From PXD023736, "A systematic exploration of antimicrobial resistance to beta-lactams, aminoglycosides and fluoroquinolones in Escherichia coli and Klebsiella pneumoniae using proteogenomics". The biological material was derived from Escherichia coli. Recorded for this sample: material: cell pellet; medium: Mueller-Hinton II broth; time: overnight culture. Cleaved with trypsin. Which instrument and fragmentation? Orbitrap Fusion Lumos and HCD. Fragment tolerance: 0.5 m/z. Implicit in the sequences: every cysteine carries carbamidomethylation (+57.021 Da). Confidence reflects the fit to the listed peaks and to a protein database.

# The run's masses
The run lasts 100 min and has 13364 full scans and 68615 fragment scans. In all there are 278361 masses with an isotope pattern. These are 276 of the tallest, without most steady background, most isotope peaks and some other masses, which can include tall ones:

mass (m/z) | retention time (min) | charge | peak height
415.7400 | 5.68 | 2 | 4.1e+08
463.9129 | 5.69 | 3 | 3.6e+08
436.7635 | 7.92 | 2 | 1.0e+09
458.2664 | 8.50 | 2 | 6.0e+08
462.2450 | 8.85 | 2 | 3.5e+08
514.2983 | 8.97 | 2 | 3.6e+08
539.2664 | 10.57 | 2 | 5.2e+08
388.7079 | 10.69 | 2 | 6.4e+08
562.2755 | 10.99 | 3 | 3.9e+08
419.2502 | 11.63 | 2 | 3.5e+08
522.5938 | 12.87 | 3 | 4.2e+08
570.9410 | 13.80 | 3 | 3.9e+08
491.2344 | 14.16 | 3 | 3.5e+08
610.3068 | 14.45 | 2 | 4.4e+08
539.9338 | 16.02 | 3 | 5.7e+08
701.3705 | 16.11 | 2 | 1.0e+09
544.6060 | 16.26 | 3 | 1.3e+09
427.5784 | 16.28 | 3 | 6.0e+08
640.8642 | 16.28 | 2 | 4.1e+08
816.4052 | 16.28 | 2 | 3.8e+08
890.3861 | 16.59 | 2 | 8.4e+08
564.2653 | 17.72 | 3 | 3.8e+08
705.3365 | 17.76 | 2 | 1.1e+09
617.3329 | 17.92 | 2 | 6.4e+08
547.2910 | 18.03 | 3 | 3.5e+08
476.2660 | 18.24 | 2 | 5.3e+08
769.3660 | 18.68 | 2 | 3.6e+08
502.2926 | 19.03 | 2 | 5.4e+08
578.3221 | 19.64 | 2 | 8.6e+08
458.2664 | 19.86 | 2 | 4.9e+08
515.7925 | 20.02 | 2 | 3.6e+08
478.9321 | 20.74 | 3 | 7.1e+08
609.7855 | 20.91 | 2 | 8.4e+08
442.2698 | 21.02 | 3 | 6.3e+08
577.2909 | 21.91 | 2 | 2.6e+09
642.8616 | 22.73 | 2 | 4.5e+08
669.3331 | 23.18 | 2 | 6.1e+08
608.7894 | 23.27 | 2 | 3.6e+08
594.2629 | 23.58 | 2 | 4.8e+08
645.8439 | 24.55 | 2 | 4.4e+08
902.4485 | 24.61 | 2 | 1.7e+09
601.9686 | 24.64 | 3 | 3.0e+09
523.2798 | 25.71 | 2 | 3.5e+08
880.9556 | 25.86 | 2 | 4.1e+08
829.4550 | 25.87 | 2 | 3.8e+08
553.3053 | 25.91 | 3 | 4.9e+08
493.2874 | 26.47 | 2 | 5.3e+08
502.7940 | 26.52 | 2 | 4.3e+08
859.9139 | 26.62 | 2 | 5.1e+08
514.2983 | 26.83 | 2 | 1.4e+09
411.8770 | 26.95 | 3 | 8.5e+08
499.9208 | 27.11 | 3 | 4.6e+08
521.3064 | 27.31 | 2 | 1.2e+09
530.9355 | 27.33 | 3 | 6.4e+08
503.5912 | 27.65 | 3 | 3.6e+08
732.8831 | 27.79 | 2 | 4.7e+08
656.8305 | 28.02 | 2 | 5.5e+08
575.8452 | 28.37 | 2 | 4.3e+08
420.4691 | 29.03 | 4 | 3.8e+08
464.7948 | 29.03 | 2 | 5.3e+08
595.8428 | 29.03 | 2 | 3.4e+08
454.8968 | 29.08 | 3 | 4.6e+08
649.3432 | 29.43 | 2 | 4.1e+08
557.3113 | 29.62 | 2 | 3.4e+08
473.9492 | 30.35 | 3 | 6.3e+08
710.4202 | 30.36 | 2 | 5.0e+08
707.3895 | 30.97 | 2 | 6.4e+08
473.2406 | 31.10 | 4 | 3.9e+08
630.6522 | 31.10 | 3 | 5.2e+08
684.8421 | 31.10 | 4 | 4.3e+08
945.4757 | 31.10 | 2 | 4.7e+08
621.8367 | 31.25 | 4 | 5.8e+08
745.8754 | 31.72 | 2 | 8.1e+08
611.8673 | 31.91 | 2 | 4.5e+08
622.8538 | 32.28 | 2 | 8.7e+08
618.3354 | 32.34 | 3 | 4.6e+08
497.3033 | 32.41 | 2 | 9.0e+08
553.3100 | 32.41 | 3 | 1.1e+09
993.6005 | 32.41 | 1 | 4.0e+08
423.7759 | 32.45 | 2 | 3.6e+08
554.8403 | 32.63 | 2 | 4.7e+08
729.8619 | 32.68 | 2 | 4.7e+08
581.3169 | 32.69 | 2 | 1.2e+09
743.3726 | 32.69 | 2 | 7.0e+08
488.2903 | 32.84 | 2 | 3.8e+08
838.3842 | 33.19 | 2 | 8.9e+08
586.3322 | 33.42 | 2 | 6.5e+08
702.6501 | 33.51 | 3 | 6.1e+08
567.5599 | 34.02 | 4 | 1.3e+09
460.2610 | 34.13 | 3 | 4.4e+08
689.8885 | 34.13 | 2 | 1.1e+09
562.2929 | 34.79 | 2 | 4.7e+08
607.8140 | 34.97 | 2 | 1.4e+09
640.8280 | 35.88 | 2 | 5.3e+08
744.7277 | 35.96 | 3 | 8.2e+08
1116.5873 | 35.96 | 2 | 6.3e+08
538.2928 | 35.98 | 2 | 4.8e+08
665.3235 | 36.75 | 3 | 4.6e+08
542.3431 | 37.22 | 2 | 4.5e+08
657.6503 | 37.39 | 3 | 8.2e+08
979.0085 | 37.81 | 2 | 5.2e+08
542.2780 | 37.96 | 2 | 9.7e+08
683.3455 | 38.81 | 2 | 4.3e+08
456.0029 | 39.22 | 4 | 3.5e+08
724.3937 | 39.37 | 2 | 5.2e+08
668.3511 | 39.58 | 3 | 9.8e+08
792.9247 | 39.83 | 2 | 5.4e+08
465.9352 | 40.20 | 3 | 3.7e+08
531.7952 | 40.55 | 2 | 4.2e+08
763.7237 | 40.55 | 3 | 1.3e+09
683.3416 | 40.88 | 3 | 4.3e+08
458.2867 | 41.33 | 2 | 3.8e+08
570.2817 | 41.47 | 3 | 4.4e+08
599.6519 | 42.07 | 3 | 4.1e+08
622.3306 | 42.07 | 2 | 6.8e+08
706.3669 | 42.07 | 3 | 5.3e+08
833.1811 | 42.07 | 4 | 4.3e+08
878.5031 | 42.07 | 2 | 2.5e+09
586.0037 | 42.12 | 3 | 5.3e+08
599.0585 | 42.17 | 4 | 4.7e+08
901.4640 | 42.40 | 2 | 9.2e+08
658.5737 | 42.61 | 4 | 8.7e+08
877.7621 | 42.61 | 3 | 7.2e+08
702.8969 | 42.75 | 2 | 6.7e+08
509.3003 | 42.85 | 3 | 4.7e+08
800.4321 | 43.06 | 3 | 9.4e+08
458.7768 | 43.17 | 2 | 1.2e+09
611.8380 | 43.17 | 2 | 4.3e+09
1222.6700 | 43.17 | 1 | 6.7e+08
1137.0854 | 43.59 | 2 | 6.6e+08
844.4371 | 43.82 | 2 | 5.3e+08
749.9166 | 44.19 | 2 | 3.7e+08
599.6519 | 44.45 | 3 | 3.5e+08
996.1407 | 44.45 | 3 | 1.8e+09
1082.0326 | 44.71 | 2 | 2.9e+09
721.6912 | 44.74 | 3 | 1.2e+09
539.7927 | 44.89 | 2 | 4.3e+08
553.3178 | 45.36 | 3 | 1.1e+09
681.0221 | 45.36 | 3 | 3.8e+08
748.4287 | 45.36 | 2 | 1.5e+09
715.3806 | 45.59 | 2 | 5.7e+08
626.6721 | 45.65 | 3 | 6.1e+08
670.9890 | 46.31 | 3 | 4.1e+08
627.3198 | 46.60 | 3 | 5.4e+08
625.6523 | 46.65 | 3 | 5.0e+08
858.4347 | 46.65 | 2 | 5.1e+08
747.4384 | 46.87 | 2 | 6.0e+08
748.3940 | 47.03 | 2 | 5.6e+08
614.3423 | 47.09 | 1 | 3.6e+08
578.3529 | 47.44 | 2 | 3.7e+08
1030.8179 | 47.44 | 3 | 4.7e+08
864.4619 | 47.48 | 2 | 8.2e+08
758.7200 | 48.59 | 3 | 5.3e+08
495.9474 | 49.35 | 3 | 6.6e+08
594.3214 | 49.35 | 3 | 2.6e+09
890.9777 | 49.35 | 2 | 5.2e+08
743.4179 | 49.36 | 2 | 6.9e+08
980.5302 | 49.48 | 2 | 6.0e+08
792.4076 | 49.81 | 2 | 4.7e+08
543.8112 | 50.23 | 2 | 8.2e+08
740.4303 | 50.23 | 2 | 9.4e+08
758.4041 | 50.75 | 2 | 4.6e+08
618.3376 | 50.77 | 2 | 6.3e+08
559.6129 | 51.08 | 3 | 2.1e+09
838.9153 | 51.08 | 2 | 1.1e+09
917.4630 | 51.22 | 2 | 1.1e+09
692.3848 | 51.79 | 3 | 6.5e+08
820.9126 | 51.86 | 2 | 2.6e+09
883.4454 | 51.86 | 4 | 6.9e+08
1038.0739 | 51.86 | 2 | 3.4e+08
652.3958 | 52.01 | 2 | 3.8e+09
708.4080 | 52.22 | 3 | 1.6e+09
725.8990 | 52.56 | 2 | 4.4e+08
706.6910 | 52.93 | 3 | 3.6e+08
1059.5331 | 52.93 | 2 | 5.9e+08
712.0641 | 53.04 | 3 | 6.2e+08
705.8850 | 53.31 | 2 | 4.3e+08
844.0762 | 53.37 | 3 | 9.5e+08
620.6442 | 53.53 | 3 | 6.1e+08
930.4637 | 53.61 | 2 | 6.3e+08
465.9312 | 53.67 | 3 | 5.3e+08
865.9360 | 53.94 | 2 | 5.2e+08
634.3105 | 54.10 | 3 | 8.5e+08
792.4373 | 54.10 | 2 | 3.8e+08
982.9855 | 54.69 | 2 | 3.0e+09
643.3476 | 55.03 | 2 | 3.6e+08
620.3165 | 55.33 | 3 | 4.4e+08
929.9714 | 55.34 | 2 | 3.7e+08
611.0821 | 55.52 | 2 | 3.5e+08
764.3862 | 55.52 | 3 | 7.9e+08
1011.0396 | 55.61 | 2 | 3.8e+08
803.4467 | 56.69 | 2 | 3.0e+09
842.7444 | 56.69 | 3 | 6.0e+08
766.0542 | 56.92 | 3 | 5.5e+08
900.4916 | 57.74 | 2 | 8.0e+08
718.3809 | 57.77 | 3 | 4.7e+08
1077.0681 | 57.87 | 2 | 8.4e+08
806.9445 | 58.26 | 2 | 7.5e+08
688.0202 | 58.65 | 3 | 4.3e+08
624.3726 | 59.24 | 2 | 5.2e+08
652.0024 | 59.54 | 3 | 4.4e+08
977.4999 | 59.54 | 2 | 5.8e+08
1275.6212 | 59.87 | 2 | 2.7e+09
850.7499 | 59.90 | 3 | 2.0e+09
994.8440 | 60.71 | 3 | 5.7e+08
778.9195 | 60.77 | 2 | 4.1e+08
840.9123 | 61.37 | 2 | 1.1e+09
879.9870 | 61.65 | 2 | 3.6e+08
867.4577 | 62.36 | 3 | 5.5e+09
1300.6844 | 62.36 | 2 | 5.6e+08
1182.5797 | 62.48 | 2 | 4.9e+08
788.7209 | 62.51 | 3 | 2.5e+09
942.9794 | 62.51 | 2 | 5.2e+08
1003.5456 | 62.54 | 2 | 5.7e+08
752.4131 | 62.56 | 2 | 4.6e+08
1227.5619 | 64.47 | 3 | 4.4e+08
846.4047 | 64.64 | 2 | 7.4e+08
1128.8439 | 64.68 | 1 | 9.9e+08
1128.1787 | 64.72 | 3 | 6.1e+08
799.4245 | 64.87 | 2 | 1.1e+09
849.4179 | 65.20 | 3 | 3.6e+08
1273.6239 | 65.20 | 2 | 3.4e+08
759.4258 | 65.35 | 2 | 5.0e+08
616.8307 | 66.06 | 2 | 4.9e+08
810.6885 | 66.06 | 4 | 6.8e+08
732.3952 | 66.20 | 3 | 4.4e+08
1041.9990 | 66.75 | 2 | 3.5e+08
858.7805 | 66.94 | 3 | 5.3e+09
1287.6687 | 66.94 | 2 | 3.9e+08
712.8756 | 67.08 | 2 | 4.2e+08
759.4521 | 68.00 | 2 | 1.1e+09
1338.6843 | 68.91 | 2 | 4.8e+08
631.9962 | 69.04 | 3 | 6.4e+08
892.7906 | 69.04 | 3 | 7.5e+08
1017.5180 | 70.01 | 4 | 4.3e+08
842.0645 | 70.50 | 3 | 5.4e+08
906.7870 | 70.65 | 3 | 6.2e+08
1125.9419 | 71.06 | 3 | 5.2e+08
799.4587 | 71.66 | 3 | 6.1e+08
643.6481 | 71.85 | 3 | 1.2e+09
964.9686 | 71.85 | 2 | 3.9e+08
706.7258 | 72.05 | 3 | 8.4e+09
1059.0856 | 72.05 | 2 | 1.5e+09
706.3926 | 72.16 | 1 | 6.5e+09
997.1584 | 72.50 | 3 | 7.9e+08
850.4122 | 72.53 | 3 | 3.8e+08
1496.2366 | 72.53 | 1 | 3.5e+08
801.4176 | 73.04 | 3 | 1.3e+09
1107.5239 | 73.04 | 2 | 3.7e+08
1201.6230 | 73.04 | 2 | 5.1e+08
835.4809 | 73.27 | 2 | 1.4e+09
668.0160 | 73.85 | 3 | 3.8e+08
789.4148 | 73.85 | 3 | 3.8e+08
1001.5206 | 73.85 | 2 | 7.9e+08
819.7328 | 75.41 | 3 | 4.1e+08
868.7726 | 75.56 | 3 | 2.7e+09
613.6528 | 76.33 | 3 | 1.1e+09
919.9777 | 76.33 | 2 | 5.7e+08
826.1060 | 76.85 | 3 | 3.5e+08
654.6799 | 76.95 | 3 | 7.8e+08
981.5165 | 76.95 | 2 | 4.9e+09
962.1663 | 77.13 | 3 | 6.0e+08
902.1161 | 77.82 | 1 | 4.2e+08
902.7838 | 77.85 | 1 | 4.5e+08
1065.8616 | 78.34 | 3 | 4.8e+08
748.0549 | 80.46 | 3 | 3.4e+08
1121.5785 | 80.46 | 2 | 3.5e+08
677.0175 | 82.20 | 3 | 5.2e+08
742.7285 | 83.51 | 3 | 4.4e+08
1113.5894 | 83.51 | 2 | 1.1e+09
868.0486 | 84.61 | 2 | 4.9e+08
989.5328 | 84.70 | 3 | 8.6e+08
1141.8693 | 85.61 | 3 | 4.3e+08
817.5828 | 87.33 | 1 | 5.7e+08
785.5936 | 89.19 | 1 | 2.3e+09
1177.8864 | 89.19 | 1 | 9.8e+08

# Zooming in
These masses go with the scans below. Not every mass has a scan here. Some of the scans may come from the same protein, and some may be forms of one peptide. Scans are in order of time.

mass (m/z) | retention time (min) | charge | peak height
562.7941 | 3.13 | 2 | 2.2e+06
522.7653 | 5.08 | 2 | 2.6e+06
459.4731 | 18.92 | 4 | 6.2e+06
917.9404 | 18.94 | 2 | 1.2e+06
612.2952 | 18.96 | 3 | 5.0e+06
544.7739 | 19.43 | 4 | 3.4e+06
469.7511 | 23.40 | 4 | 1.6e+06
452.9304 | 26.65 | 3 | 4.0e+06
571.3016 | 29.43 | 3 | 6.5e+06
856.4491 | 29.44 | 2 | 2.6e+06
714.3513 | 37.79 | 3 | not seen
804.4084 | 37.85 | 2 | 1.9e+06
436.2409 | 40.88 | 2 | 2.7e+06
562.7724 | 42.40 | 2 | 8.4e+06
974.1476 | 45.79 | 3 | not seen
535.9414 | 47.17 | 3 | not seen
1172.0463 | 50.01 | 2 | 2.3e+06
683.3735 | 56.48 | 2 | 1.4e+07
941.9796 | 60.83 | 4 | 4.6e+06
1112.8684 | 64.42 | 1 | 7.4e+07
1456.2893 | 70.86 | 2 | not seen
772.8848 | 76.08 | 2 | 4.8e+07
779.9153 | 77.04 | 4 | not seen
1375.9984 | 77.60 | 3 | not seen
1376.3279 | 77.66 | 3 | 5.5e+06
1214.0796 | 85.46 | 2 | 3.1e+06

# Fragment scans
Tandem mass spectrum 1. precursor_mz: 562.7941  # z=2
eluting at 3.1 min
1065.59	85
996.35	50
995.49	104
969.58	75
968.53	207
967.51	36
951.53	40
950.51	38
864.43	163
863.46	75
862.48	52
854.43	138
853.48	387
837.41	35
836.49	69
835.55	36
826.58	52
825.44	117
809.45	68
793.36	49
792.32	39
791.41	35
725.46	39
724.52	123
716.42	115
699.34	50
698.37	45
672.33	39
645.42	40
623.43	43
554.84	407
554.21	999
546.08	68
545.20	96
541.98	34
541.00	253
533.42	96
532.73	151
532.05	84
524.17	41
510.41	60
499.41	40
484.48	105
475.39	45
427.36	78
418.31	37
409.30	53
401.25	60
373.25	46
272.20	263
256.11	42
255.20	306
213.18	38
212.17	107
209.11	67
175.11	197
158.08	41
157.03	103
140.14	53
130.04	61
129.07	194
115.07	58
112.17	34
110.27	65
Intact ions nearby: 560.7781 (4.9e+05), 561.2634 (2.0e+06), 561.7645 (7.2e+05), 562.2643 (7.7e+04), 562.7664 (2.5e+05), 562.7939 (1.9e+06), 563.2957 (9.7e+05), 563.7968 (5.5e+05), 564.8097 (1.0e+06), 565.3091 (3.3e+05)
Matched peaks: y1 +R 175.11; y3 +HP 409.30; y4 +T 510.41; y5 +L 623.43; y6 +T 724.52; y7 +E 853.48; y8 +D 968.53; b3 +RDE 401.25; b6 +TLT 716.42; y8-NH3 951.53; b6-H2O 698.37; b6-NH3 699.34; a1 129.07; a3 373.25; a7 825.44; b2-NH3 or y2-NH3 255.20; b2 or y2 272.20; precursor-H2O++ 554.21; imm(H) 110.27; y6 M+1 725.46; y7 M+1 854.43; y8 M+1 969.58
Rank 1: RDETLTHPR (99%)
From: Formate dehydrogenase, nitrate-inducible, major subunit (fdnG, P24183)

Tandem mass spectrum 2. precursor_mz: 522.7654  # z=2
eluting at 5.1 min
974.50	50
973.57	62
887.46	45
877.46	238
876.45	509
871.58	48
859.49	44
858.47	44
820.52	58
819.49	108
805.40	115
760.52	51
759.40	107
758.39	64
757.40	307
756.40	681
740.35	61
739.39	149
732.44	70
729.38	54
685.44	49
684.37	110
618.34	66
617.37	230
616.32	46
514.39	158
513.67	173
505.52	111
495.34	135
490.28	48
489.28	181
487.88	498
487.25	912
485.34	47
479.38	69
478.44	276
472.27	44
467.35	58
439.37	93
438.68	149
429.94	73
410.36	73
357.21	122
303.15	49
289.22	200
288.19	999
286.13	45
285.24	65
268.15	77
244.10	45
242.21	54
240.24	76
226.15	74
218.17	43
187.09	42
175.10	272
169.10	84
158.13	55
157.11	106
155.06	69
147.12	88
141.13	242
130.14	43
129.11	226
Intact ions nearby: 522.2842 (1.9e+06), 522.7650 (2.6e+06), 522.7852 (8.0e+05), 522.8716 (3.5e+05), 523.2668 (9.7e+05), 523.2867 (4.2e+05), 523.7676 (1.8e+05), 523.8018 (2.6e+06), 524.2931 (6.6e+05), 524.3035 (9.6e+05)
Matched peaks: y1 +R 175.10; y2 +Q 303.15; y3 +W 489.28; y4 +K 617.37; y5 +D 732.44; y6 +S 819.49; y7 +G 876.45; y7++ 438.68; y8 +P 973.57; y8++ 487.25; b2 +AP 169.10; b3 +G 226.15; y1-H2O 157.11; y3-NH3 472.27; y7-H2O 858.47; y7-NH3 859.49; y8-H2O++ 478.44; a2 141.13; precursor-H2O++ 513.67; y3 M+1 490.28; y4 M+1 618.34; y6 M+1 820.52; y7 M+1 877.46
Rank 1: APGSDKWQR (99%)
From: Formate dehydrogenase, nitrate-inducible, major subunit (fdnG, P24183)

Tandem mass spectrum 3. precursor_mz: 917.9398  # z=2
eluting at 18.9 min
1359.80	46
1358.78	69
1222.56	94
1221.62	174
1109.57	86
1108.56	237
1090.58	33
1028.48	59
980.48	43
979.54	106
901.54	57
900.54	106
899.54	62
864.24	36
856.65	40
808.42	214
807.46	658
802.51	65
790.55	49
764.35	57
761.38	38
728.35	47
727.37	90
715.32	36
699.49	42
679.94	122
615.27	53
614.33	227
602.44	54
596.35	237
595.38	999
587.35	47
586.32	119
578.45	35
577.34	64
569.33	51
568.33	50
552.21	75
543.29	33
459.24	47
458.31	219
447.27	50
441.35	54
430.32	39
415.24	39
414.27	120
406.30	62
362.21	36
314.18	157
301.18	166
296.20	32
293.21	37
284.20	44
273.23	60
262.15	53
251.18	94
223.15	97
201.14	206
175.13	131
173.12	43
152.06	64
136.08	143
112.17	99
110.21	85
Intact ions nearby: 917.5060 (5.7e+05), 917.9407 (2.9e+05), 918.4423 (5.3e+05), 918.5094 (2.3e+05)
Matched peaks: y1 +R 175.13; y2 +S 262.15; y4 +PV 458.31; y5 +H 595.38; y7 +PD 807.46; y9 +GD 979.54; y10 +E 1108.56; y11 +I 1221.62; y12 +H 1358.78; y12++ 679.94; y13++ +Y 761.38; b2 +EA 201.14; b3 +I 314.18; b5 +YH 614.33; b6 +I 727.37; b9 +EGD 1028.48; y4-NH3 441.35; y5-H2O 577.34; y10-H2O 1090.58; b3-H2O 296.20; a2 173.12; a5 586.32; a6 699.49; imm(H) 110.21; imm(Y) 136.08; b5 M+1 615.27; b6 M+1 728.35; y7 M+1 808.42; y9 M+1 980.48; y10 M+1 1109.57; y12 M+1 1359.80
Rank 1: EAIYHIEGDPDHPVSR (99%)
From: Formate dehydrogenase, nitrate-inducible, major subunit (fdnG, P24183)

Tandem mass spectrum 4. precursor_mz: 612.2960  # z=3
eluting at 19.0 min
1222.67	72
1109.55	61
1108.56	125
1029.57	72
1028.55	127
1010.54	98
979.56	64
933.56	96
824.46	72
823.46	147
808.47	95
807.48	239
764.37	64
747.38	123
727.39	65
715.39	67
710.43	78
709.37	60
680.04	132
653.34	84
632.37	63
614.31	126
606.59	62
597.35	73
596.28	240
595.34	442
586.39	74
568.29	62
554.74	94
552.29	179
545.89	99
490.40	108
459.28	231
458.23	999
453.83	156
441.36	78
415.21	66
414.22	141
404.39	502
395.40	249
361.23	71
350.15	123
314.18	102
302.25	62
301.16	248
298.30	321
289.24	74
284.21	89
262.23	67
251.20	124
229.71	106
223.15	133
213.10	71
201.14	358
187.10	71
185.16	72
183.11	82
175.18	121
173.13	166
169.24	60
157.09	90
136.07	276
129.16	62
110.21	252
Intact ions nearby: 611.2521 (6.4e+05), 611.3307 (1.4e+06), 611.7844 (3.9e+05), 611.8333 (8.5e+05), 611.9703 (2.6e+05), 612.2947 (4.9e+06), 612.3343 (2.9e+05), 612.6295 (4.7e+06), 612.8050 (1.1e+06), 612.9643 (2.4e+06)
Same neutral mass as scan 3, at another charge and at about the same time. Shared peaks include that scan's y1, y2, y4, y5, y7, y9, y10 and y12++.
Matched peaks: y1 +R 175.18; y2 +S 262.23; y3 +V 361.23; y4 +P 458.23; y4++ 229.71; y5 +H 595.34; y5++ 298.30; y6 +D 710.43; y7 +P 807.48; y7++ 404.39; y9 +GD 979.56; y9++ 490.40; y10 +E 1108.56; y12++ +HI 680.04; b2 +EA 201.14; b3 +I 314.18; b5 +YH 614.31; b6 +I 727.39; b9 +EGD 1028.55; y1-H2O 157.09; y4-NH3 441.36; b2-H2O 183.11; b6-H2O 709.37; b9-H2O 1010.54; b11-H2O 1222.67; a2 173.13; a5 586.39; y14+++ or y10-H2O++ 545.89; imm(H) 110.21; imm(Y) 136.07; y7 M+1 808.47; b9 M+1 1029.57; y10 M+1 1109.55
Rank 1: EAIYHIEGDPDHPVSR (99%)
From: Formate dehydrogenase, nitrate-inducible, major subunit (fdnG, P24183)

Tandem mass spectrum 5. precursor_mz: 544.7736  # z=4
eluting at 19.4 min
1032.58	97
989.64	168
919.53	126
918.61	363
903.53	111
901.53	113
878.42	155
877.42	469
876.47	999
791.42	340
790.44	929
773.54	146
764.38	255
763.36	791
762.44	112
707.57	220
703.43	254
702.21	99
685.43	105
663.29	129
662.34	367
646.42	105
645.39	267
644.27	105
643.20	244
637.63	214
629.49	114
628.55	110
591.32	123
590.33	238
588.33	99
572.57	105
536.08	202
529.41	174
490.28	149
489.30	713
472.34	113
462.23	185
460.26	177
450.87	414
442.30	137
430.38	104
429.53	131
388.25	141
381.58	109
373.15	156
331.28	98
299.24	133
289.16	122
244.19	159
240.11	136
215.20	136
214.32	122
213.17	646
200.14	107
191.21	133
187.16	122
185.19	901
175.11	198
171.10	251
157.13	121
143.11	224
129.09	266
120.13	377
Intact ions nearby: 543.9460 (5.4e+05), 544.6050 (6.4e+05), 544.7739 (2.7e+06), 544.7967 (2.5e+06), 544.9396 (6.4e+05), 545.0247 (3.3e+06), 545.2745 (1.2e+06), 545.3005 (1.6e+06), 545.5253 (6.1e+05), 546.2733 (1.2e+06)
Matched peaks: y1 +R 175.11; y2 +N 289.16; y3 +V 388.25; y4 +T 489.30; y5 +V 588.33; y6 +G 645.39; y7 +Q 773.54; b2 +AD 187.16; b6 643.20; b7 +F 790.44; b8 +I 903.53; b9 +E 1032.58; y1-H2O 157.13; y11++ or b11++ 637.63; imm(F) 120.13; y4 M+1 490.28; b6 M+1 644.27; y6 M+1 646.42; b7 M+1 791.42
Rank 1: ADRDANFIEKNEQGVTVNR (99%)
From: Formate dehydrogenase, nitrate-inducible, major subunit (fdnG, P24183)

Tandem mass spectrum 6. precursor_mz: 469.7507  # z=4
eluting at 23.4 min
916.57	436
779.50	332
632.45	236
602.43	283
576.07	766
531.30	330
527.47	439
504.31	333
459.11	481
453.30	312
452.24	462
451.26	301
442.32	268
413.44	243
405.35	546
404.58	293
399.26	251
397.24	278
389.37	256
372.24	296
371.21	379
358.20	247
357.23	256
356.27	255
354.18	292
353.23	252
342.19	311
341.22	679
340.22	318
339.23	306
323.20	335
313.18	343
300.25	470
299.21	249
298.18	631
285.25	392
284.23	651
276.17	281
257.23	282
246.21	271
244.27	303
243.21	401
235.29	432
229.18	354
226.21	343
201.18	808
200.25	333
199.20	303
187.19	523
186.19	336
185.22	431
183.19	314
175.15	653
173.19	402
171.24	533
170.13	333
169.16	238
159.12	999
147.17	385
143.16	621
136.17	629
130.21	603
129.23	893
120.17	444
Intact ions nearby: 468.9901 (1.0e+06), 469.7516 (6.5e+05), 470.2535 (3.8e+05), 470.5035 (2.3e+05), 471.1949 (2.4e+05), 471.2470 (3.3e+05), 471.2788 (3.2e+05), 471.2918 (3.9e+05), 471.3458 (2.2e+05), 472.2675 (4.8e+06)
Matched peaks: y1 +R 175.15; y3 +TL 389.37; y4 +D 504.31; y5 +K 632.45; y6 +F 779.50; y7 +H 916.57; y8++ +H 527.47; y9++ +P 576.07; y15+++ 602.43; b2 +AG 129.23; b4 +LE 371.21; b4-H2O 353.23; imm(F) 120.17
Rank 1: AGLENQLPHHFKDTLR (99%)
From: Cyclopropane-fatty-acyl-phospholipid synthase (cfa, P0A9H7)

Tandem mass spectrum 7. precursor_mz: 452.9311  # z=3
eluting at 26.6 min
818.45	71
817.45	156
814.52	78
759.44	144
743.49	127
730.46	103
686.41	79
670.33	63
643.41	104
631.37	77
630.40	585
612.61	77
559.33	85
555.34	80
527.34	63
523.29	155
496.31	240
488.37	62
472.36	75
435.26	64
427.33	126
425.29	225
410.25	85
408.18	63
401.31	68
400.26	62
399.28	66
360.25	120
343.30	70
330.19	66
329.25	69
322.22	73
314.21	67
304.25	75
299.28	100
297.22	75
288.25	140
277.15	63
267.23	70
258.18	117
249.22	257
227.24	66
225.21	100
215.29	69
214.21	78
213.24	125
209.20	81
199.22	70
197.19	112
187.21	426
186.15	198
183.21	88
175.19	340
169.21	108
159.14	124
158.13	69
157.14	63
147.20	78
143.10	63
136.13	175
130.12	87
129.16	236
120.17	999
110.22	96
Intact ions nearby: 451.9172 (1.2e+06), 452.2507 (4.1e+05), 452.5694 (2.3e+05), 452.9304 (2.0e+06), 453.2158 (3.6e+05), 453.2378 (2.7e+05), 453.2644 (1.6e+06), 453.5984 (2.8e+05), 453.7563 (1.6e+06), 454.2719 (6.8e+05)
Matched peaks: y1 +R 175.19; y2 +L 288.25; y3 +H 425.29; y3++ 213.24; y4 +A 496.31; y5 +F 643.41; y5++ 322.22; y6 +S 730.46; y7 +S 817.45; b2 +KG 186.15; b4 +QL 427.33; y1-H2O 157.14; b2-NH3 169.21; b3-NH3 297.22; b5-NH3 523.29; a4 399.28; b4-NH3 or y11+++ 410.25; imm(H) 110.22; imm(F) 120.17; y7 M+1 818.45
Rank 1: KGQLLSSFAHLR (99%)
From: Formate dehydrogenase, nitrate-inducible, major subunit (fdnG, P24183)

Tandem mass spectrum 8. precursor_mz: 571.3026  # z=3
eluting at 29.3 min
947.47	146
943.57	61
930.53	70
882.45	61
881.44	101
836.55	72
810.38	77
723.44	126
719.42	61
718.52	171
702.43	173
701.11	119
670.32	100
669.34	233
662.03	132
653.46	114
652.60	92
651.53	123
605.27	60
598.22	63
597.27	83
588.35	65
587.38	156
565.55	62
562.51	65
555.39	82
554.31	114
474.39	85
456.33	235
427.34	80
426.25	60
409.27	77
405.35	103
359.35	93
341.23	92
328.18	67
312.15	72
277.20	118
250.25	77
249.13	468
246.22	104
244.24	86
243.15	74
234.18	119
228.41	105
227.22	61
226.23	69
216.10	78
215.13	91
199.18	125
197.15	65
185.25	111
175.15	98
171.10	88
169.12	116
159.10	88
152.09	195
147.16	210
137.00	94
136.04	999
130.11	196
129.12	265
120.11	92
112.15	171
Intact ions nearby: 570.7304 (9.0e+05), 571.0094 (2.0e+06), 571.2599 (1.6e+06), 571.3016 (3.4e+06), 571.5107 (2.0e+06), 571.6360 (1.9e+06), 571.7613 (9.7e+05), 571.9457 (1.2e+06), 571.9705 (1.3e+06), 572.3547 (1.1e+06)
Matched peaks: y1 +K 147.16; y2 +V 246.22; y3 +Y 409.27; y6 +NAE 723.44; y7 +I 836.55; y10++ +N(+0.98)NK 597.27; y11++ +E 662.03; y12++ +I 718.52; b2 +YL 277.20; y1-H2O 129.12; a2 249.13; precursor-H2O+++ 565.55; imm(Y) 136.04
Rank 1: YLIEN(+0.98)NKINAEYVK (50%); or YLIENN(+0.98)KINAEYVK (50%)
From: Formate dehydrogenase, nitrate-inducible, major subunit (fdnG, P24183)

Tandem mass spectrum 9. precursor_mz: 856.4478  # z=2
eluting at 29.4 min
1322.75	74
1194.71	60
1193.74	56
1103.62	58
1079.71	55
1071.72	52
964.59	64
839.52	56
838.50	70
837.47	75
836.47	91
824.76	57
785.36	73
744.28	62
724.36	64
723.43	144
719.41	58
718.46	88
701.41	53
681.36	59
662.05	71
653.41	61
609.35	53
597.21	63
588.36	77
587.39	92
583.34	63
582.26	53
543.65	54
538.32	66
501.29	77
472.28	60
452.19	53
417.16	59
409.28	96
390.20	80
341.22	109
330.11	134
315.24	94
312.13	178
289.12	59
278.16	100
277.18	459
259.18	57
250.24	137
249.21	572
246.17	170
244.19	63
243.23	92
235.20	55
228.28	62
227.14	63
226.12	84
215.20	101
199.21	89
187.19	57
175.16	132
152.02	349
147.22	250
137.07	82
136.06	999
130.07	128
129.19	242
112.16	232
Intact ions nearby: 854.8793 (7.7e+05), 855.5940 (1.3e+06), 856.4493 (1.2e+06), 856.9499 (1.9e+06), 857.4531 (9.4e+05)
Matched peaks: y1 +K 147.22; y2 +V 246.17; y3 +Y 409.28; y4 +E 538.32; y5 +A 609.35; y6 +N 723.43; y7 +I 836.47; y8 +K 964.59; y9 +N(+0.98) 1079.71; y10 +N 1193.74; y11 +E 1322.75; y11++ 662.05; y12++ +I 718.46; b2 +YL 277.18; b3 +I 390.20; b9 1103.62; y1-H2O 129.19; b2-H2O 259.18; b4-H2O 501.29; a2 249.21; y6 M+1 724.36
Rank 1: YLIENN(+0.98)KINAEYVK (85%); or YLIEN(+0.98)NKINAEYVK (10%)
From: Formate dehydrogenase, nitrate-inducible, major subunit (fdnG, P24183)

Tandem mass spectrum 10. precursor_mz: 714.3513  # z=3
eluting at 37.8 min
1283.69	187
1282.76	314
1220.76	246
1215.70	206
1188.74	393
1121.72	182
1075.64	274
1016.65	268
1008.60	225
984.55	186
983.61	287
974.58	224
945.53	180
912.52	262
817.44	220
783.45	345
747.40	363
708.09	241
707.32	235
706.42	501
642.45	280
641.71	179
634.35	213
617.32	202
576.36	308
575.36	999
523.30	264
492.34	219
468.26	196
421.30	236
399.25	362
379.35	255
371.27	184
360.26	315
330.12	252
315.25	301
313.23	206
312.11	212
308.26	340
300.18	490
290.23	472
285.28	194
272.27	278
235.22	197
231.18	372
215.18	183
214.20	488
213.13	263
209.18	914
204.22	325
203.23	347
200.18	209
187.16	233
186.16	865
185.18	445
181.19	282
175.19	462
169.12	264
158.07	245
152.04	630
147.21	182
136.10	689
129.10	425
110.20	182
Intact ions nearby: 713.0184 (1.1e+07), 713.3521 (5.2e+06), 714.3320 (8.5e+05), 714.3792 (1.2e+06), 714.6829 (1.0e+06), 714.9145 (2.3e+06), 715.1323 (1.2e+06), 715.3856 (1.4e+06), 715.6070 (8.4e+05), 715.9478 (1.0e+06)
Matched peaks: y1 +R 175.19; y3 +GF 379.35; y5 +PV 575.36; y7 +AH 783.45; y8 +E 912.52; y9 +A 983.61; y9++ 492.34; y13 1282.76; y13++ 641.71; b2 +NA 186.16; b3 +N 300.18; b4 +V 399.25; b4++ 200.18; b2-NH3 169.12; b15-H2O++ 706.42; a3 272.27; a4 371.27; a2 or y1-NH3 158.07; imm(H) 110.20; y5 M+1 576.36; y9 M+1 984.55; y13 M+1 1283.69
Rank 1: NANVVMVMGGNAAEAHPVGFR (99%)
From: Formate dehydrogenase, nitrate-inducible, major subunit (fdnG, P24183)

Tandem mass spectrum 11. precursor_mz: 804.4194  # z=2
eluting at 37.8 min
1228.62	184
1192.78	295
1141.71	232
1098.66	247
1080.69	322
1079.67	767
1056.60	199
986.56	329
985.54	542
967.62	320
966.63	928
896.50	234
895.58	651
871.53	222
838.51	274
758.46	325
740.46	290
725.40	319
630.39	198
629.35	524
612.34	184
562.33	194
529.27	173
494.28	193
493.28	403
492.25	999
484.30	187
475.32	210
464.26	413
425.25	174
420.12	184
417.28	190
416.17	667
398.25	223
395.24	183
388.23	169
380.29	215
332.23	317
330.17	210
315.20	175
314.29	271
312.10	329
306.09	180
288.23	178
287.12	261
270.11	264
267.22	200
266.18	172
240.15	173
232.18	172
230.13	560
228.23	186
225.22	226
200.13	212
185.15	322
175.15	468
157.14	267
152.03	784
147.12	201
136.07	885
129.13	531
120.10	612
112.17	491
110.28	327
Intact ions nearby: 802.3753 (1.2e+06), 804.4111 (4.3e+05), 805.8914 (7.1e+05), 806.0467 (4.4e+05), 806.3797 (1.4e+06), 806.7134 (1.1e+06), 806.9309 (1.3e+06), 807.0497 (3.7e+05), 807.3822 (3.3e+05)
Matched peaks: y1 +R 175.15; y2 +L 288.23; y3 +H 425.25; y4 +H 562.33; y5 +Y 725.40; y6 +I 838.51; y7 +G 895.58; y8 +A 966.63; y9 +L 1079.67; y10 +I 1192.78; b2 +ND 230.13; b3 +G 287.12; b4 +E 416.17; b5 +I 529.27; y1-H2O 157.14; b3-NH3 270.11; b4-H2O 398.25; a4 388.23; imm(H) 110.28; imm(Y) 136.07; b4 M+1 417.28; y7 M+1 896.50; y8 M+1 967.62; y9 M+1 1080.69
Rank 1: NDGEILAGIYHHLR (99%)
From: Formate dehydrogenase, nitrate-inducible, major subunit (fdnG, P24183)

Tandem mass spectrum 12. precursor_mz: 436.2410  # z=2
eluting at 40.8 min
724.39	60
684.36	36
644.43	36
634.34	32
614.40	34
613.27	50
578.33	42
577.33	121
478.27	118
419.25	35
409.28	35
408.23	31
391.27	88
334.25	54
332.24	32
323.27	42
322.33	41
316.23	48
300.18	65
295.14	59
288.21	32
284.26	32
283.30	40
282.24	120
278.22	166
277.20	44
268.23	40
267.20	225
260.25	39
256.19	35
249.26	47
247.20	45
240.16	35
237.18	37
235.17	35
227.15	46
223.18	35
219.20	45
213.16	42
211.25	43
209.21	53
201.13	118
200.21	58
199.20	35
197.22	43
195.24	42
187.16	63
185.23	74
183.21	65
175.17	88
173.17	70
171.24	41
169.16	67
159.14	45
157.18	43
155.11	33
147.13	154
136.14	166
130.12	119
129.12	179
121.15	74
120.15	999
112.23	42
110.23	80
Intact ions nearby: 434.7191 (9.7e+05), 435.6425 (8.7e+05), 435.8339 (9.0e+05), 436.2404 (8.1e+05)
Matched peaks: y1 +K 147.13; y2 +M 278.22; y3 +L 391.27; y4 +S 478.27; y5 +V 577.33; y6 +F 724.39; b2 +FF 295.14; y1-H2O 129.12; b2-H2O 277.20; a2 267.20; y5 M+1 578.33
Rank 1: FFVSLMK (99%)
From: Formate dehydrogenase, nitrate-inducible, major subunit (fdnG, P24183)

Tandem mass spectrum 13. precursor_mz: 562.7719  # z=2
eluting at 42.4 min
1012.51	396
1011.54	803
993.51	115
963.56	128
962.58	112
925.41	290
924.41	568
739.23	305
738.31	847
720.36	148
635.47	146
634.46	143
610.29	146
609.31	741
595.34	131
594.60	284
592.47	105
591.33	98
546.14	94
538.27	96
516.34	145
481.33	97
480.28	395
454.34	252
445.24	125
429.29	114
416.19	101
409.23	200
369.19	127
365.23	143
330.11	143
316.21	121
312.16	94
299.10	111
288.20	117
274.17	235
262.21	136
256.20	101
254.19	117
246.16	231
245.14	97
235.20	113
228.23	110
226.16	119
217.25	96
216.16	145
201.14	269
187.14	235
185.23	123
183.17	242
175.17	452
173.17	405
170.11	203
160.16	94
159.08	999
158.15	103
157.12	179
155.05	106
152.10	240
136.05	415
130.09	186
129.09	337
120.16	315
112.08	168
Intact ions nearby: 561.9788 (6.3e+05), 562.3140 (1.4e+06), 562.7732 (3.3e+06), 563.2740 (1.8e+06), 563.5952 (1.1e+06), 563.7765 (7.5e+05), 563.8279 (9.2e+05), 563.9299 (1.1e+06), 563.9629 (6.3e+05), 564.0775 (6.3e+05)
Matched peaks: y1 +R 175.17; y2 +S 262.21; y3 +F 409.23; y4 +A 480.28; y5 +E 609.31; y6 +E 738.31; y7 +W 924.41; y8 +S 1011.54; b2 +IS 201.14; b4 +WE 516.34; y1-H2O 157.12; y2-NH3 245.14; y5-H2O 591.33; y6-H2O 720.36; b2-H2O 183.17; b3-H2O 369.19; a2 173.17; imm(F) 120.16; imm(W) 159.08; y4 M+1 481.33; y5 M+1 610.29; y6 M+1 739.23; y7 M+1 925.41; y8 M+1 1012.51
Rank 1: ISWEEAFSR (99%)
From: Formate dehydrogenase, nitrate-inducible, major subunit (fdnG, P24183)

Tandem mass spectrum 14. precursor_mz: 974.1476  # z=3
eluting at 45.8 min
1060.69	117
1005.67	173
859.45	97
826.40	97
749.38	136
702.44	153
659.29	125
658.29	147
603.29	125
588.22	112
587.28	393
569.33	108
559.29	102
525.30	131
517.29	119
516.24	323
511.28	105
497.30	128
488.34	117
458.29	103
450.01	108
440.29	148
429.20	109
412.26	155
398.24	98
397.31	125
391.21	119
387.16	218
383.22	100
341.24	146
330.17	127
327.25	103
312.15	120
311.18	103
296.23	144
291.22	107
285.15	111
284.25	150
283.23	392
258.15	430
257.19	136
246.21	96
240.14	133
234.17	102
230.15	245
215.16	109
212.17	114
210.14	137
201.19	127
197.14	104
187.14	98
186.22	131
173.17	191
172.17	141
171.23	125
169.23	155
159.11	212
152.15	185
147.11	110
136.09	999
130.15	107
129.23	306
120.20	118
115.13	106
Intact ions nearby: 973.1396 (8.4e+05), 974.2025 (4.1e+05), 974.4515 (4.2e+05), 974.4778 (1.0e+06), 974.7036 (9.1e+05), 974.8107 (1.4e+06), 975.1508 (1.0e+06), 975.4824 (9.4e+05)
Matched peaks: none
Rank 1: unidentified

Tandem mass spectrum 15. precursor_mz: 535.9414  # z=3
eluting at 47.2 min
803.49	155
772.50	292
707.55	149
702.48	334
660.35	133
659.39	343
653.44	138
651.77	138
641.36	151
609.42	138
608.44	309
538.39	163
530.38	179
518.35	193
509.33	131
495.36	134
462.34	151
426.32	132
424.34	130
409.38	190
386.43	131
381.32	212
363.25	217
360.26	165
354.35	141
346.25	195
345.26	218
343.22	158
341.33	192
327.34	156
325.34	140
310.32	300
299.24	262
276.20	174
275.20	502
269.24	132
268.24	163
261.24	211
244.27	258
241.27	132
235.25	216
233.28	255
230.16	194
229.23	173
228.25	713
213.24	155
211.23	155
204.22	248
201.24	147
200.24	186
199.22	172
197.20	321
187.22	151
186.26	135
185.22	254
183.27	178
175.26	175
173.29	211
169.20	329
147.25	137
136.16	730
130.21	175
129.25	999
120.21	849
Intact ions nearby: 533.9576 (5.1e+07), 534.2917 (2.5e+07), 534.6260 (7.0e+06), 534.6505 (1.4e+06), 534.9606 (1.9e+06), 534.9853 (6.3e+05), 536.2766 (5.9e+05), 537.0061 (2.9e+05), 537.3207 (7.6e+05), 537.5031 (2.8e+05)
Matched peaks: y1 +K 147.25; y2 +P 244.27; y3 +T 345.26; y3++ 173.29; y5 +AN 530.38; y6 +E 659.39; y7 +L 772.50; b2 +QV 228.25; b3 +D 343.22; y1-H2O 129.25; y6-H2O 641.36; b2-NH3 211.23; b6-H2O 653.44; a2 200.24; imm(Y) 136.16; y6 M+1 660.35
Rank 1: QVDLQSYLEANTPK (95%)
From: Formate dehydrogenase, nitrate-inducible, major subunit (fdnG, P24183)

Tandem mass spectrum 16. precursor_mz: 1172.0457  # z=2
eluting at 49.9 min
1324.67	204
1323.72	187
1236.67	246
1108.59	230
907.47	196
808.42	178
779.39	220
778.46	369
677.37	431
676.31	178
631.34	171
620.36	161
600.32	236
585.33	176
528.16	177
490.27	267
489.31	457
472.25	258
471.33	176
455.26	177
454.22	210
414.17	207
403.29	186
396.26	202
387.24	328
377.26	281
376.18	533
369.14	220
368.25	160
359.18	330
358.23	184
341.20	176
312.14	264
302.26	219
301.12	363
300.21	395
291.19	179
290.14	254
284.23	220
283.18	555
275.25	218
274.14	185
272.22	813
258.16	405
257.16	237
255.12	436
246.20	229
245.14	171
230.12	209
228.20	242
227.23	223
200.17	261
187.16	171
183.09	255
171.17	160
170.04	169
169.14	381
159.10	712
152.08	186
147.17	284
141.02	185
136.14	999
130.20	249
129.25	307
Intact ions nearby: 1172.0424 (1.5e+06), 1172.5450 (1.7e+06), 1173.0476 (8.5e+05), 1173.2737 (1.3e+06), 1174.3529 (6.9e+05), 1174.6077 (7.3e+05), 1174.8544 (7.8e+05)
Matched peaks: y1 +K 147.17; y2 +Q 275.25; y3 +T 376.18; y4 +L 489.31; y5 +M 620.36; y6 +G 677.37; y7 +T 778.46; y8 +E 907.47; y10 +SN 1108.59; y12 +GA 1236.67; y13 +S 1323.72; b2 +WL 300.21; b3 +S 387.24; b6 +TGM 676.31; y2-H2O 257.16; y2-NH3 258.16; y3-H2O 358.23; y4-H2O 471.33; y4-NH3 472.25; b3-H2O 369.14; a2 272.22; a3 359.18; y7 M+1 779.39
Rank 1: WLSTGMLCASGASNETGMLTQK (99%)
From: Formate dehydrogenase, nitrate-inducible, major subunit (fdnG, P24183)

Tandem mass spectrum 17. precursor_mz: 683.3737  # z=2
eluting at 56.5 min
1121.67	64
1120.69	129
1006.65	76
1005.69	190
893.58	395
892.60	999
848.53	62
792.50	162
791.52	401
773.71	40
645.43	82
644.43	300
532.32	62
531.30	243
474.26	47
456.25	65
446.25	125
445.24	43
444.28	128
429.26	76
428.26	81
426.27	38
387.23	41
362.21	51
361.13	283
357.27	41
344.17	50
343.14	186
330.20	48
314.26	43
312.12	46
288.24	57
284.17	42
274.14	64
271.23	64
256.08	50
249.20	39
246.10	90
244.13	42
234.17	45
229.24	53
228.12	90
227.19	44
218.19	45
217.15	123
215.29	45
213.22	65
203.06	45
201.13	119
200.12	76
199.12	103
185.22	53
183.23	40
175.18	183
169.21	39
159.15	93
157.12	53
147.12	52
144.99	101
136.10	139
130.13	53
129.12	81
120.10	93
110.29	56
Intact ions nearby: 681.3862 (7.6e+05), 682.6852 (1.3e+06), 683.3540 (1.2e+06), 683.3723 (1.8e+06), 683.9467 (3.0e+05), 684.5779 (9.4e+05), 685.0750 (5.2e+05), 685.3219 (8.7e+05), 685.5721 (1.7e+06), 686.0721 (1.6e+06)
Matched peaks: y1 +R 175.18; y2 +L 288.24; y4 +GV 444.28; y5 +S 531.30; y6 +L 644.43; y7 +F 791.52; y8 +T 892.60; y9 +I 1005.69; y10 +D 1120.69; b2 +SG 144.99; b3 +T 246.10; b4 +D 361.13; b5 +I 474.26; y1-H2O 157.12; y2-NH3 271.23; y4-H2O 426.27; b3-H2O 228.12; b4-H2O 343.14; b5-H2O 456.25; a5 446.25; imm(F) 120.10; b4 M+1 362.21; y4 M+1 445.24; y5 M+1 532.32; y6 M+1 645.43; y7 M+1 792.50; y8 M+1 893.58; y9 M+1 1006.65; y10 M+1 1121.67
Rank 1: SGTDITFLSGVLR (99%)
From: Formate dehydrogenase, nitrate-inducible, major subunit (fdnG, P24183)

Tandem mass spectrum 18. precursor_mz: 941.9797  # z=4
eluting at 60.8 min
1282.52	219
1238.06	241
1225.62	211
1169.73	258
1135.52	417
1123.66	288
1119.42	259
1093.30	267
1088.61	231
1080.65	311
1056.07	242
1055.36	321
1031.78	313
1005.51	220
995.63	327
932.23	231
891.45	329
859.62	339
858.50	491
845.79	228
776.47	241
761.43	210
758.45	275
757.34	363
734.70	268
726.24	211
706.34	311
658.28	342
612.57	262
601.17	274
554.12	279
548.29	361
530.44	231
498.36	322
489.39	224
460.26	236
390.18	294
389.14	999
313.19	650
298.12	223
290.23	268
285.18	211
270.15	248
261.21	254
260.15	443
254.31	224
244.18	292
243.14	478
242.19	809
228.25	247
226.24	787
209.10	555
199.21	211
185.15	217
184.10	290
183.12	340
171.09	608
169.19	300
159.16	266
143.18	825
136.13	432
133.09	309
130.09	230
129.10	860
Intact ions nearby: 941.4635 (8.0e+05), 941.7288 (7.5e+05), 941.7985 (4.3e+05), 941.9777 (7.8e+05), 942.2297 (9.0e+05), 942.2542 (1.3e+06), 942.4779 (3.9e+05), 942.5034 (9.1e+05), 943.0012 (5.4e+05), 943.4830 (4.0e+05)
Matched peaks: y4 530.44; y6 +GA 658.28; y7 +V 757.34; y8 +T 858.50; y9 +H 995.63; y9++ 498.36; y10 +Q 1123.66; y13++ +GWT 734.70; y19++ 1088.61; y19+++ 726.24; y28+++ 1031.78; b2 +VC 260.15; b3 +E 389.14; y2-H2O 270.15; b2-H2O 242.19; a4 460.26; b5 or y5 601.17; y22+++ or b16++ 845.79; y29+++ or b29+++ 1055.36; imm(Y) 136.13; imm(W) 159.16; b3 M+1 390.18; y8 M+1 859.62
Rank 1: VCEVLASTSAPDRTTTFLYALGWTQHTVGAQNIR at M+1 (98%)
From: Formate dehydrogenase, nitrate-inducible, major subunit (fdnG, P24183)

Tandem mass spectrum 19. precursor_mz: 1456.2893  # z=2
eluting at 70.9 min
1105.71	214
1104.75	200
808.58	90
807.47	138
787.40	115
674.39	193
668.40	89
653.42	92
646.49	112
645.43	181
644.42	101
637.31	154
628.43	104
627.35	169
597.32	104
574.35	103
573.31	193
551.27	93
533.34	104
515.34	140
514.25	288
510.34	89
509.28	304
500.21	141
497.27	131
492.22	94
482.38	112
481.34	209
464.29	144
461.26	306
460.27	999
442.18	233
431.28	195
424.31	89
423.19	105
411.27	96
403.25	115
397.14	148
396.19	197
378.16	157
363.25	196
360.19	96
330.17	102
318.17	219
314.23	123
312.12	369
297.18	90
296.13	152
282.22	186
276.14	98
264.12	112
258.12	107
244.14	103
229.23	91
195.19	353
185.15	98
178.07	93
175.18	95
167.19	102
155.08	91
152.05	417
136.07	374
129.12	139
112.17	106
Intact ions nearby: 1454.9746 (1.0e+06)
Matched peaks: y2 +EK 276.14; y3 +S 363.25; y4 +P 460.27; y5 +L 573.31; y6 +T 674.39; y7 +L 787.40; y10 +PGY 1104.75; b2 +GH 195.19; b3 +S 282.22; b4 +N 396.19; b5 +I 509.28; b6 +Q 637.31; b8 +GL 807.47; y1-H2O 129.12; b3-H2O 264.12; b4-H2O 378.16; b5-NH3 492.22; a2 167.19; a5 481.34; imm(Y) 136.07; y4 M+1 461.26; b5 M+1 510.34; b8 M+1 808.58
Rank 1: GHSNIQGLTDLGLLSTSLPGYLTLPSEK (90%)
From: Formate dehydrogenase, nitrate-inducible, major subunit (fdnG, P24183)

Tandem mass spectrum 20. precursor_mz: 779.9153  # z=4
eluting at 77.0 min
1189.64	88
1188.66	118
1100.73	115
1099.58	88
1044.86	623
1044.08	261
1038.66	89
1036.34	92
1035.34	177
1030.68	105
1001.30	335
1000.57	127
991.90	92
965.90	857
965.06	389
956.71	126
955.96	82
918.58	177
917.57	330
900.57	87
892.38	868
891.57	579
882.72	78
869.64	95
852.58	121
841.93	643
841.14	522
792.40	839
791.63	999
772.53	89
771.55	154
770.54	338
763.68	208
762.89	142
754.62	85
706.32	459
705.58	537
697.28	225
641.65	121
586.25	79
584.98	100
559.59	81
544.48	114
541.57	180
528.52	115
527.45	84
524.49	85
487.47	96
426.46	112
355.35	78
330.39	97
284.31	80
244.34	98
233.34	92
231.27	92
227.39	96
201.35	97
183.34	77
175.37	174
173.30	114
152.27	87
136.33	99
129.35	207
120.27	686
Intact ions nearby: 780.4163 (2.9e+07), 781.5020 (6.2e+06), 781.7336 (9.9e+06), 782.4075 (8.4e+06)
Matched peaks: y1 +R 175.37; y4 +PLR 541.57; y8 869.64; y10++ +LW 584.98; y12++ +QL 705.58; y14++ +GD 791.63; y15++ +V 841.14; y16++ +T 891.57; y17++ +F 965.06; y18++ +A 1000.57; y19++ +S 1044.08; b4 487.47; b4++ 244.34; b5 +G 544.48; b7 +PE 770.54; b8 +F 917.57; b9 +L 1030.68; b10++ +S 559.59; y3-H2O 426.46; y4-NH3 524.49; y9-NH3 1038.66; y16-H2O++ 882.72; y19-H2O++ 1035.34; b5-NH3 527.45; b8-NH3 900.57; b6 or y11++ 641.65; y20++ or b10-NH3 1100.73; b11 or b22++ 1188.66; imm(F) 120.27; b7 M+1 771.55
Rank 1: KLNMGPEFLSAFTVGDQLLWGAAEPLRR (99%)
From: Aspartate-semialdehyde dehydrogenase (asd, P0A9R0)

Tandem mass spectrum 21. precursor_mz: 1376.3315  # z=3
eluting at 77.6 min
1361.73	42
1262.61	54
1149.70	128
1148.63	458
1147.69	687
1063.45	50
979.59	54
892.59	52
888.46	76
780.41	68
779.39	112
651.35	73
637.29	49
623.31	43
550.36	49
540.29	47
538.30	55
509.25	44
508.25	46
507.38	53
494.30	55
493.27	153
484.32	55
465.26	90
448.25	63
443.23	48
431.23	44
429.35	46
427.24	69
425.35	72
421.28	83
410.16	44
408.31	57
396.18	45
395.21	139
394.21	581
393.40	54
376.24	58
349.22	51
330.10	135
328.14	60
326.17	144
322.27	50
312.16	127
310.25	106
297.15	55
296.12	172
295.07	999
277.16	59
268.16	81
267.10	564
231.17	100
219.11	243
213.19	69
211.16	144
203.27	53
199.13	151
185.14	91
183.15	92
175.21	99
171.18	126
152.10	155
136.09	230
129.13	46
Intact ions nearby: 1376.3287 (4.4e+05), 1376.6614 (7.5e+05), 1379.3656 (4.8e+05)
Matched peaks: y1 +R 175.21; y2 +F 322.27; y3 +V 421.28; y3++ 211.16; y4 +E 550.36; y5 +T 651.35; y5++ 326.17; y6 +Q 779.39; y7 +I 892.59; y8 +S 979.59; y10 +PA 1147.69; y11 +D 1262.61; b2 +YM 295.07; b3 +V 394.21; b4 +V 493.27; b2-H2O 277.16; b3-H2O 376.24; a2 267.10; a4 465.26; imm(Y) 136.09; b3 M+1 395.21; b4 M+1 494.30; y6 M+1 780.41; y10 M+1 1148.63
Rank 1: YMVVIDPLVTETSTFWQNHGESNDVDPASIQTEVFR at M+2 (80%); or anything else (20%)
From: Formate dehydrogenase, nitrate-inducible, major subunit (fdnG, P24183), if the peptide is right

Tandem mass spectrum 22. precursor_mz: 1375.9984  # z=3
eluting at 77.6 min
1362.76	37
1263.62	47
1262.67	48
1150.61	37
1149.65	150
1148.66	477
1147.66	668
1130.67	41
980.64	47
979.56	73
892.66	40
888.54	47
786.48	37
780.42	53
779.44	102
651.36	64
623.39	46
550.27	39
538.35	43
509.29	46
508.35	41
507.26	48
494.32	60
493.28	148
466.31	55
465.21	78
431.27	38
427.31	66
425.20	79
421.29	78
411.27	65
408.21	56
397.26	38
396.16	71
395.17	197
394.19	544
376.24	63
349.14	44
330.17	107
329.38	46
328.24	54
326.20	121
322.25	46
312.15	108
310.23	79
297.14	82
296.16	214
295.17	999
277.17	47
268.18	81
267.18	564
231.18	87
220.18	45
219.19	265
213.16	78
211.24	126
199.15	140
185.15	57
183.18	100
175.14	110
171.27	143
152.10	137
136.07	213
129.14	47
Matched peaks: y1 +R 175.14; y2 +F 322.25; y3 +V 421.29; y3++ 211.24; y4 +E 550.27; y5 +T 651.36; y5++ 326.20; y6 +Q 779.44; y7 +I 892.66; y8 +S 979.56; y10 +PA 1147.66; y11 +D 1262.67; b2 +YM 295.17; b3 +V 394.19; b4 +V 493.28; y10-NH3 1130.67; b2-H2O 277.17; b3-H2O 376.24; a2 267.18; imm(Y) 136.07; b3 M+1 395.17; b4 M+1 494.32; y6 M+1 780.42; y8 M+1 980.64; y10 M+1 1148.66; y11 M+1 1263.62
Rank 1: YMVVIDPLVTETSTFWQNHGESNDVDPASIQTEVFR at M+1 (80%); or anything else (20%)
From: Formate dehydrogenase, nitrate-inducible, major subunit (fdnG, P24183), if the peptide is right

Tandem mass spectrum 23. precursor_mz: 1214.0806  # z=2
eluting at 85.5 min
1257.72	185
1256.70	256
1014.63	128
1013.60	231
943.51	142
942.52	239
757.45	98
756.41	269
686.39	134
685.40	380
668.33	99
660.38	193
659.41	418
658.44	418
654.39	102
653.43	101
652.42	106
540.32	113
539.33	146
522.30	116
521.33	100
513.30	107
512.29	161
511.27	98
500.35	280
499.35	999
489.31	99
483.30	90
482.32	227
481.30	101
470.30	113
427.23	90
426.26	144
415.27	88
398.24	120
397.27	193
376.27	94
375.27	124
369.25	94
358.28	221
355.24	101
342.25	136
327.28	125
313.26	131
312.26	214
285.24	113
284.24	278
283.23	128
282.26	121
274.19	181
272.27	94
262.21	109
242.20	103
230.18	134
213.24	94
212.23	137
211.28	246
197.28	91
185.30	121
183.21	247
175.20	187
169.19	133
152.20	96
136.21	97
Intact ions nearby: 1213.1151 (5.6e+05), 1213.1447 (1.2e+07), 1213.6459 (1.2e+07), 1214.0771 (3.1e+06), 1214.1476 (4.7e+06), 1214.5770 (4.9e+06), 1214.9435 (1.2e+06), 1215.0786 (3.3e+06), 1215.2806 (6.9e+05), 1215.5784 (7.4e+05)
Matched peaks: y1 +R 175.20; y4 +PLN 499.35; y5 +W 685.40; y6 +A 756.41; y7 +W 942.52; y8 +A 1013.60; y10 +GW 1256.70; b2 +DN 230.18; y4-H2O 481.30; y4-NH3 482.32; b5-H2O 511.27; b5-NH3 512.29; y4-NH3 M+1 483.30; y4 M+1 500.35; y5 M+1 686.39; y6 M+1 757.45; y7 M+1 943.51; y8 M+1 1014.63; y10 M+1 1257.72
Rank 1: DNSDPSGLGNTLGWAWAWPLNR (90%)
From: Formate dehydrogenase, nitrate-inducible, major subunit (fdnG, P24183)

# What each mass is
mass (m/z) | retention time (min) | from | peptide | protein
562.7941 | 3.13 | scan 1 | RDETLTHPR | fdnG
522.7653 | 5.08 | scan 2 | APGSDKWQR | fdnG
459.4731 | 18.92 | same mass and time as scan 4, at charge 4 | EAIYHIEGDPDHPVSR | fdnG
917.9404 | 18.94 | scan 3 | EAIYHIEGDPDHPVSR | fdnG
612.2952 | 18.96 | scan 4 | EAIYHIEGDPDHPVSR | fdnG
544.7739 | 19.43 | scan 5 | ADRDANFIEKNEQGVTVNR | fdnG
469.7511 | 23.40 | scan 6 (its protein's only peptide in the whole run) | AGLENQLPHHFKDTLR | cfa (rests on one peptide)
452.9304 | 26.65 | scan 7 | KGQLLSSFAHLR | fdnG
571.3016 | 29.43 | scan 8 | YLIEN(+0.98)NKINAEYVK (site uncertain) | fdnG
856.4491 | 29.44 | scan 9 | YLIENN(+0.98)KINAEYVK (site uncertain) | fdnG
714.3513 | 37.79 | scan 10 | NANVVMVMGGNAAEAHPVGFR | fdnG
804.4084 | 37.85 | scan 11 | NDGEILAGIYHHLR | fdnG
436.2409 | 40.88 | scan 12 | FFVSLMK | fdnG
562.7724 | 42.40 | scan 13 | ISWEEAFSR | fdnG
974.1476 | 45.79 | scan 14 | unknown | -
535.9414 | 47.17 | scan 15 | QVDLQSYLEANTPK | fdnG
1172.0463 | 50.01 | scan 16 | WLSTGMLCASGASNETGMLTQK | fdnG
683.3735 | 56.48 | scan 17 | SGTDITFLSGVLR | fdnG
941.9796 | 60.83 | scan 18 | VCEVLASTSAPDRTTTFLYALGWTQHTVGAQNIR at M+1 | fdnG
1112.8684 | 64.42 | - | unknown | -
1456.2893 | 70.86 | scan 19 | GHSNIQGLTDLGLLSTSLPGYLTLPSEK | fdnG
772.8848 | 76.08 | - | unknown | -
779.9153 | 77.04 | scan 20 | KLNMGPEFLSAFTVGDQLLWGAAEPLRR | asd
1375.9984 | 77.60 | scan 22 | YMVVIDPLVTETSTFWQNHGESNDVDPASIQTEVFR at M+1 (uncertain) | fdnG, if the peptide is right
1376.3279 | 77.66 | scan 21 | YMVVIDPLVTETSTFWQNHGESNDVDPASIQTEVFR at M+2 (uncertain) | fdnG, if the peptide is right
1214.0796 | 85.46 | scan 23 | DNSDPSGLGNTLGWAWAWPLNR | fdnG

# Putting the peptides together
- Scans 1, 2, 3, 4, 5, 7, 8, 9, 10, 11, 12, 13, 15, 16, 17, 18, 19 and 23: 16 peptides of Formate dehydrogenase, nitrate-inducible, major subunit (fdnG, P24183). These scans cover residues 73-88, 115-132, 139-179, 222-242, 277-303, 350-358, 390-423, 447-488, 504-510, 648-661, 716-727 and 754-775 of its 1015 residues. Scans 21 and 22 may belong here too.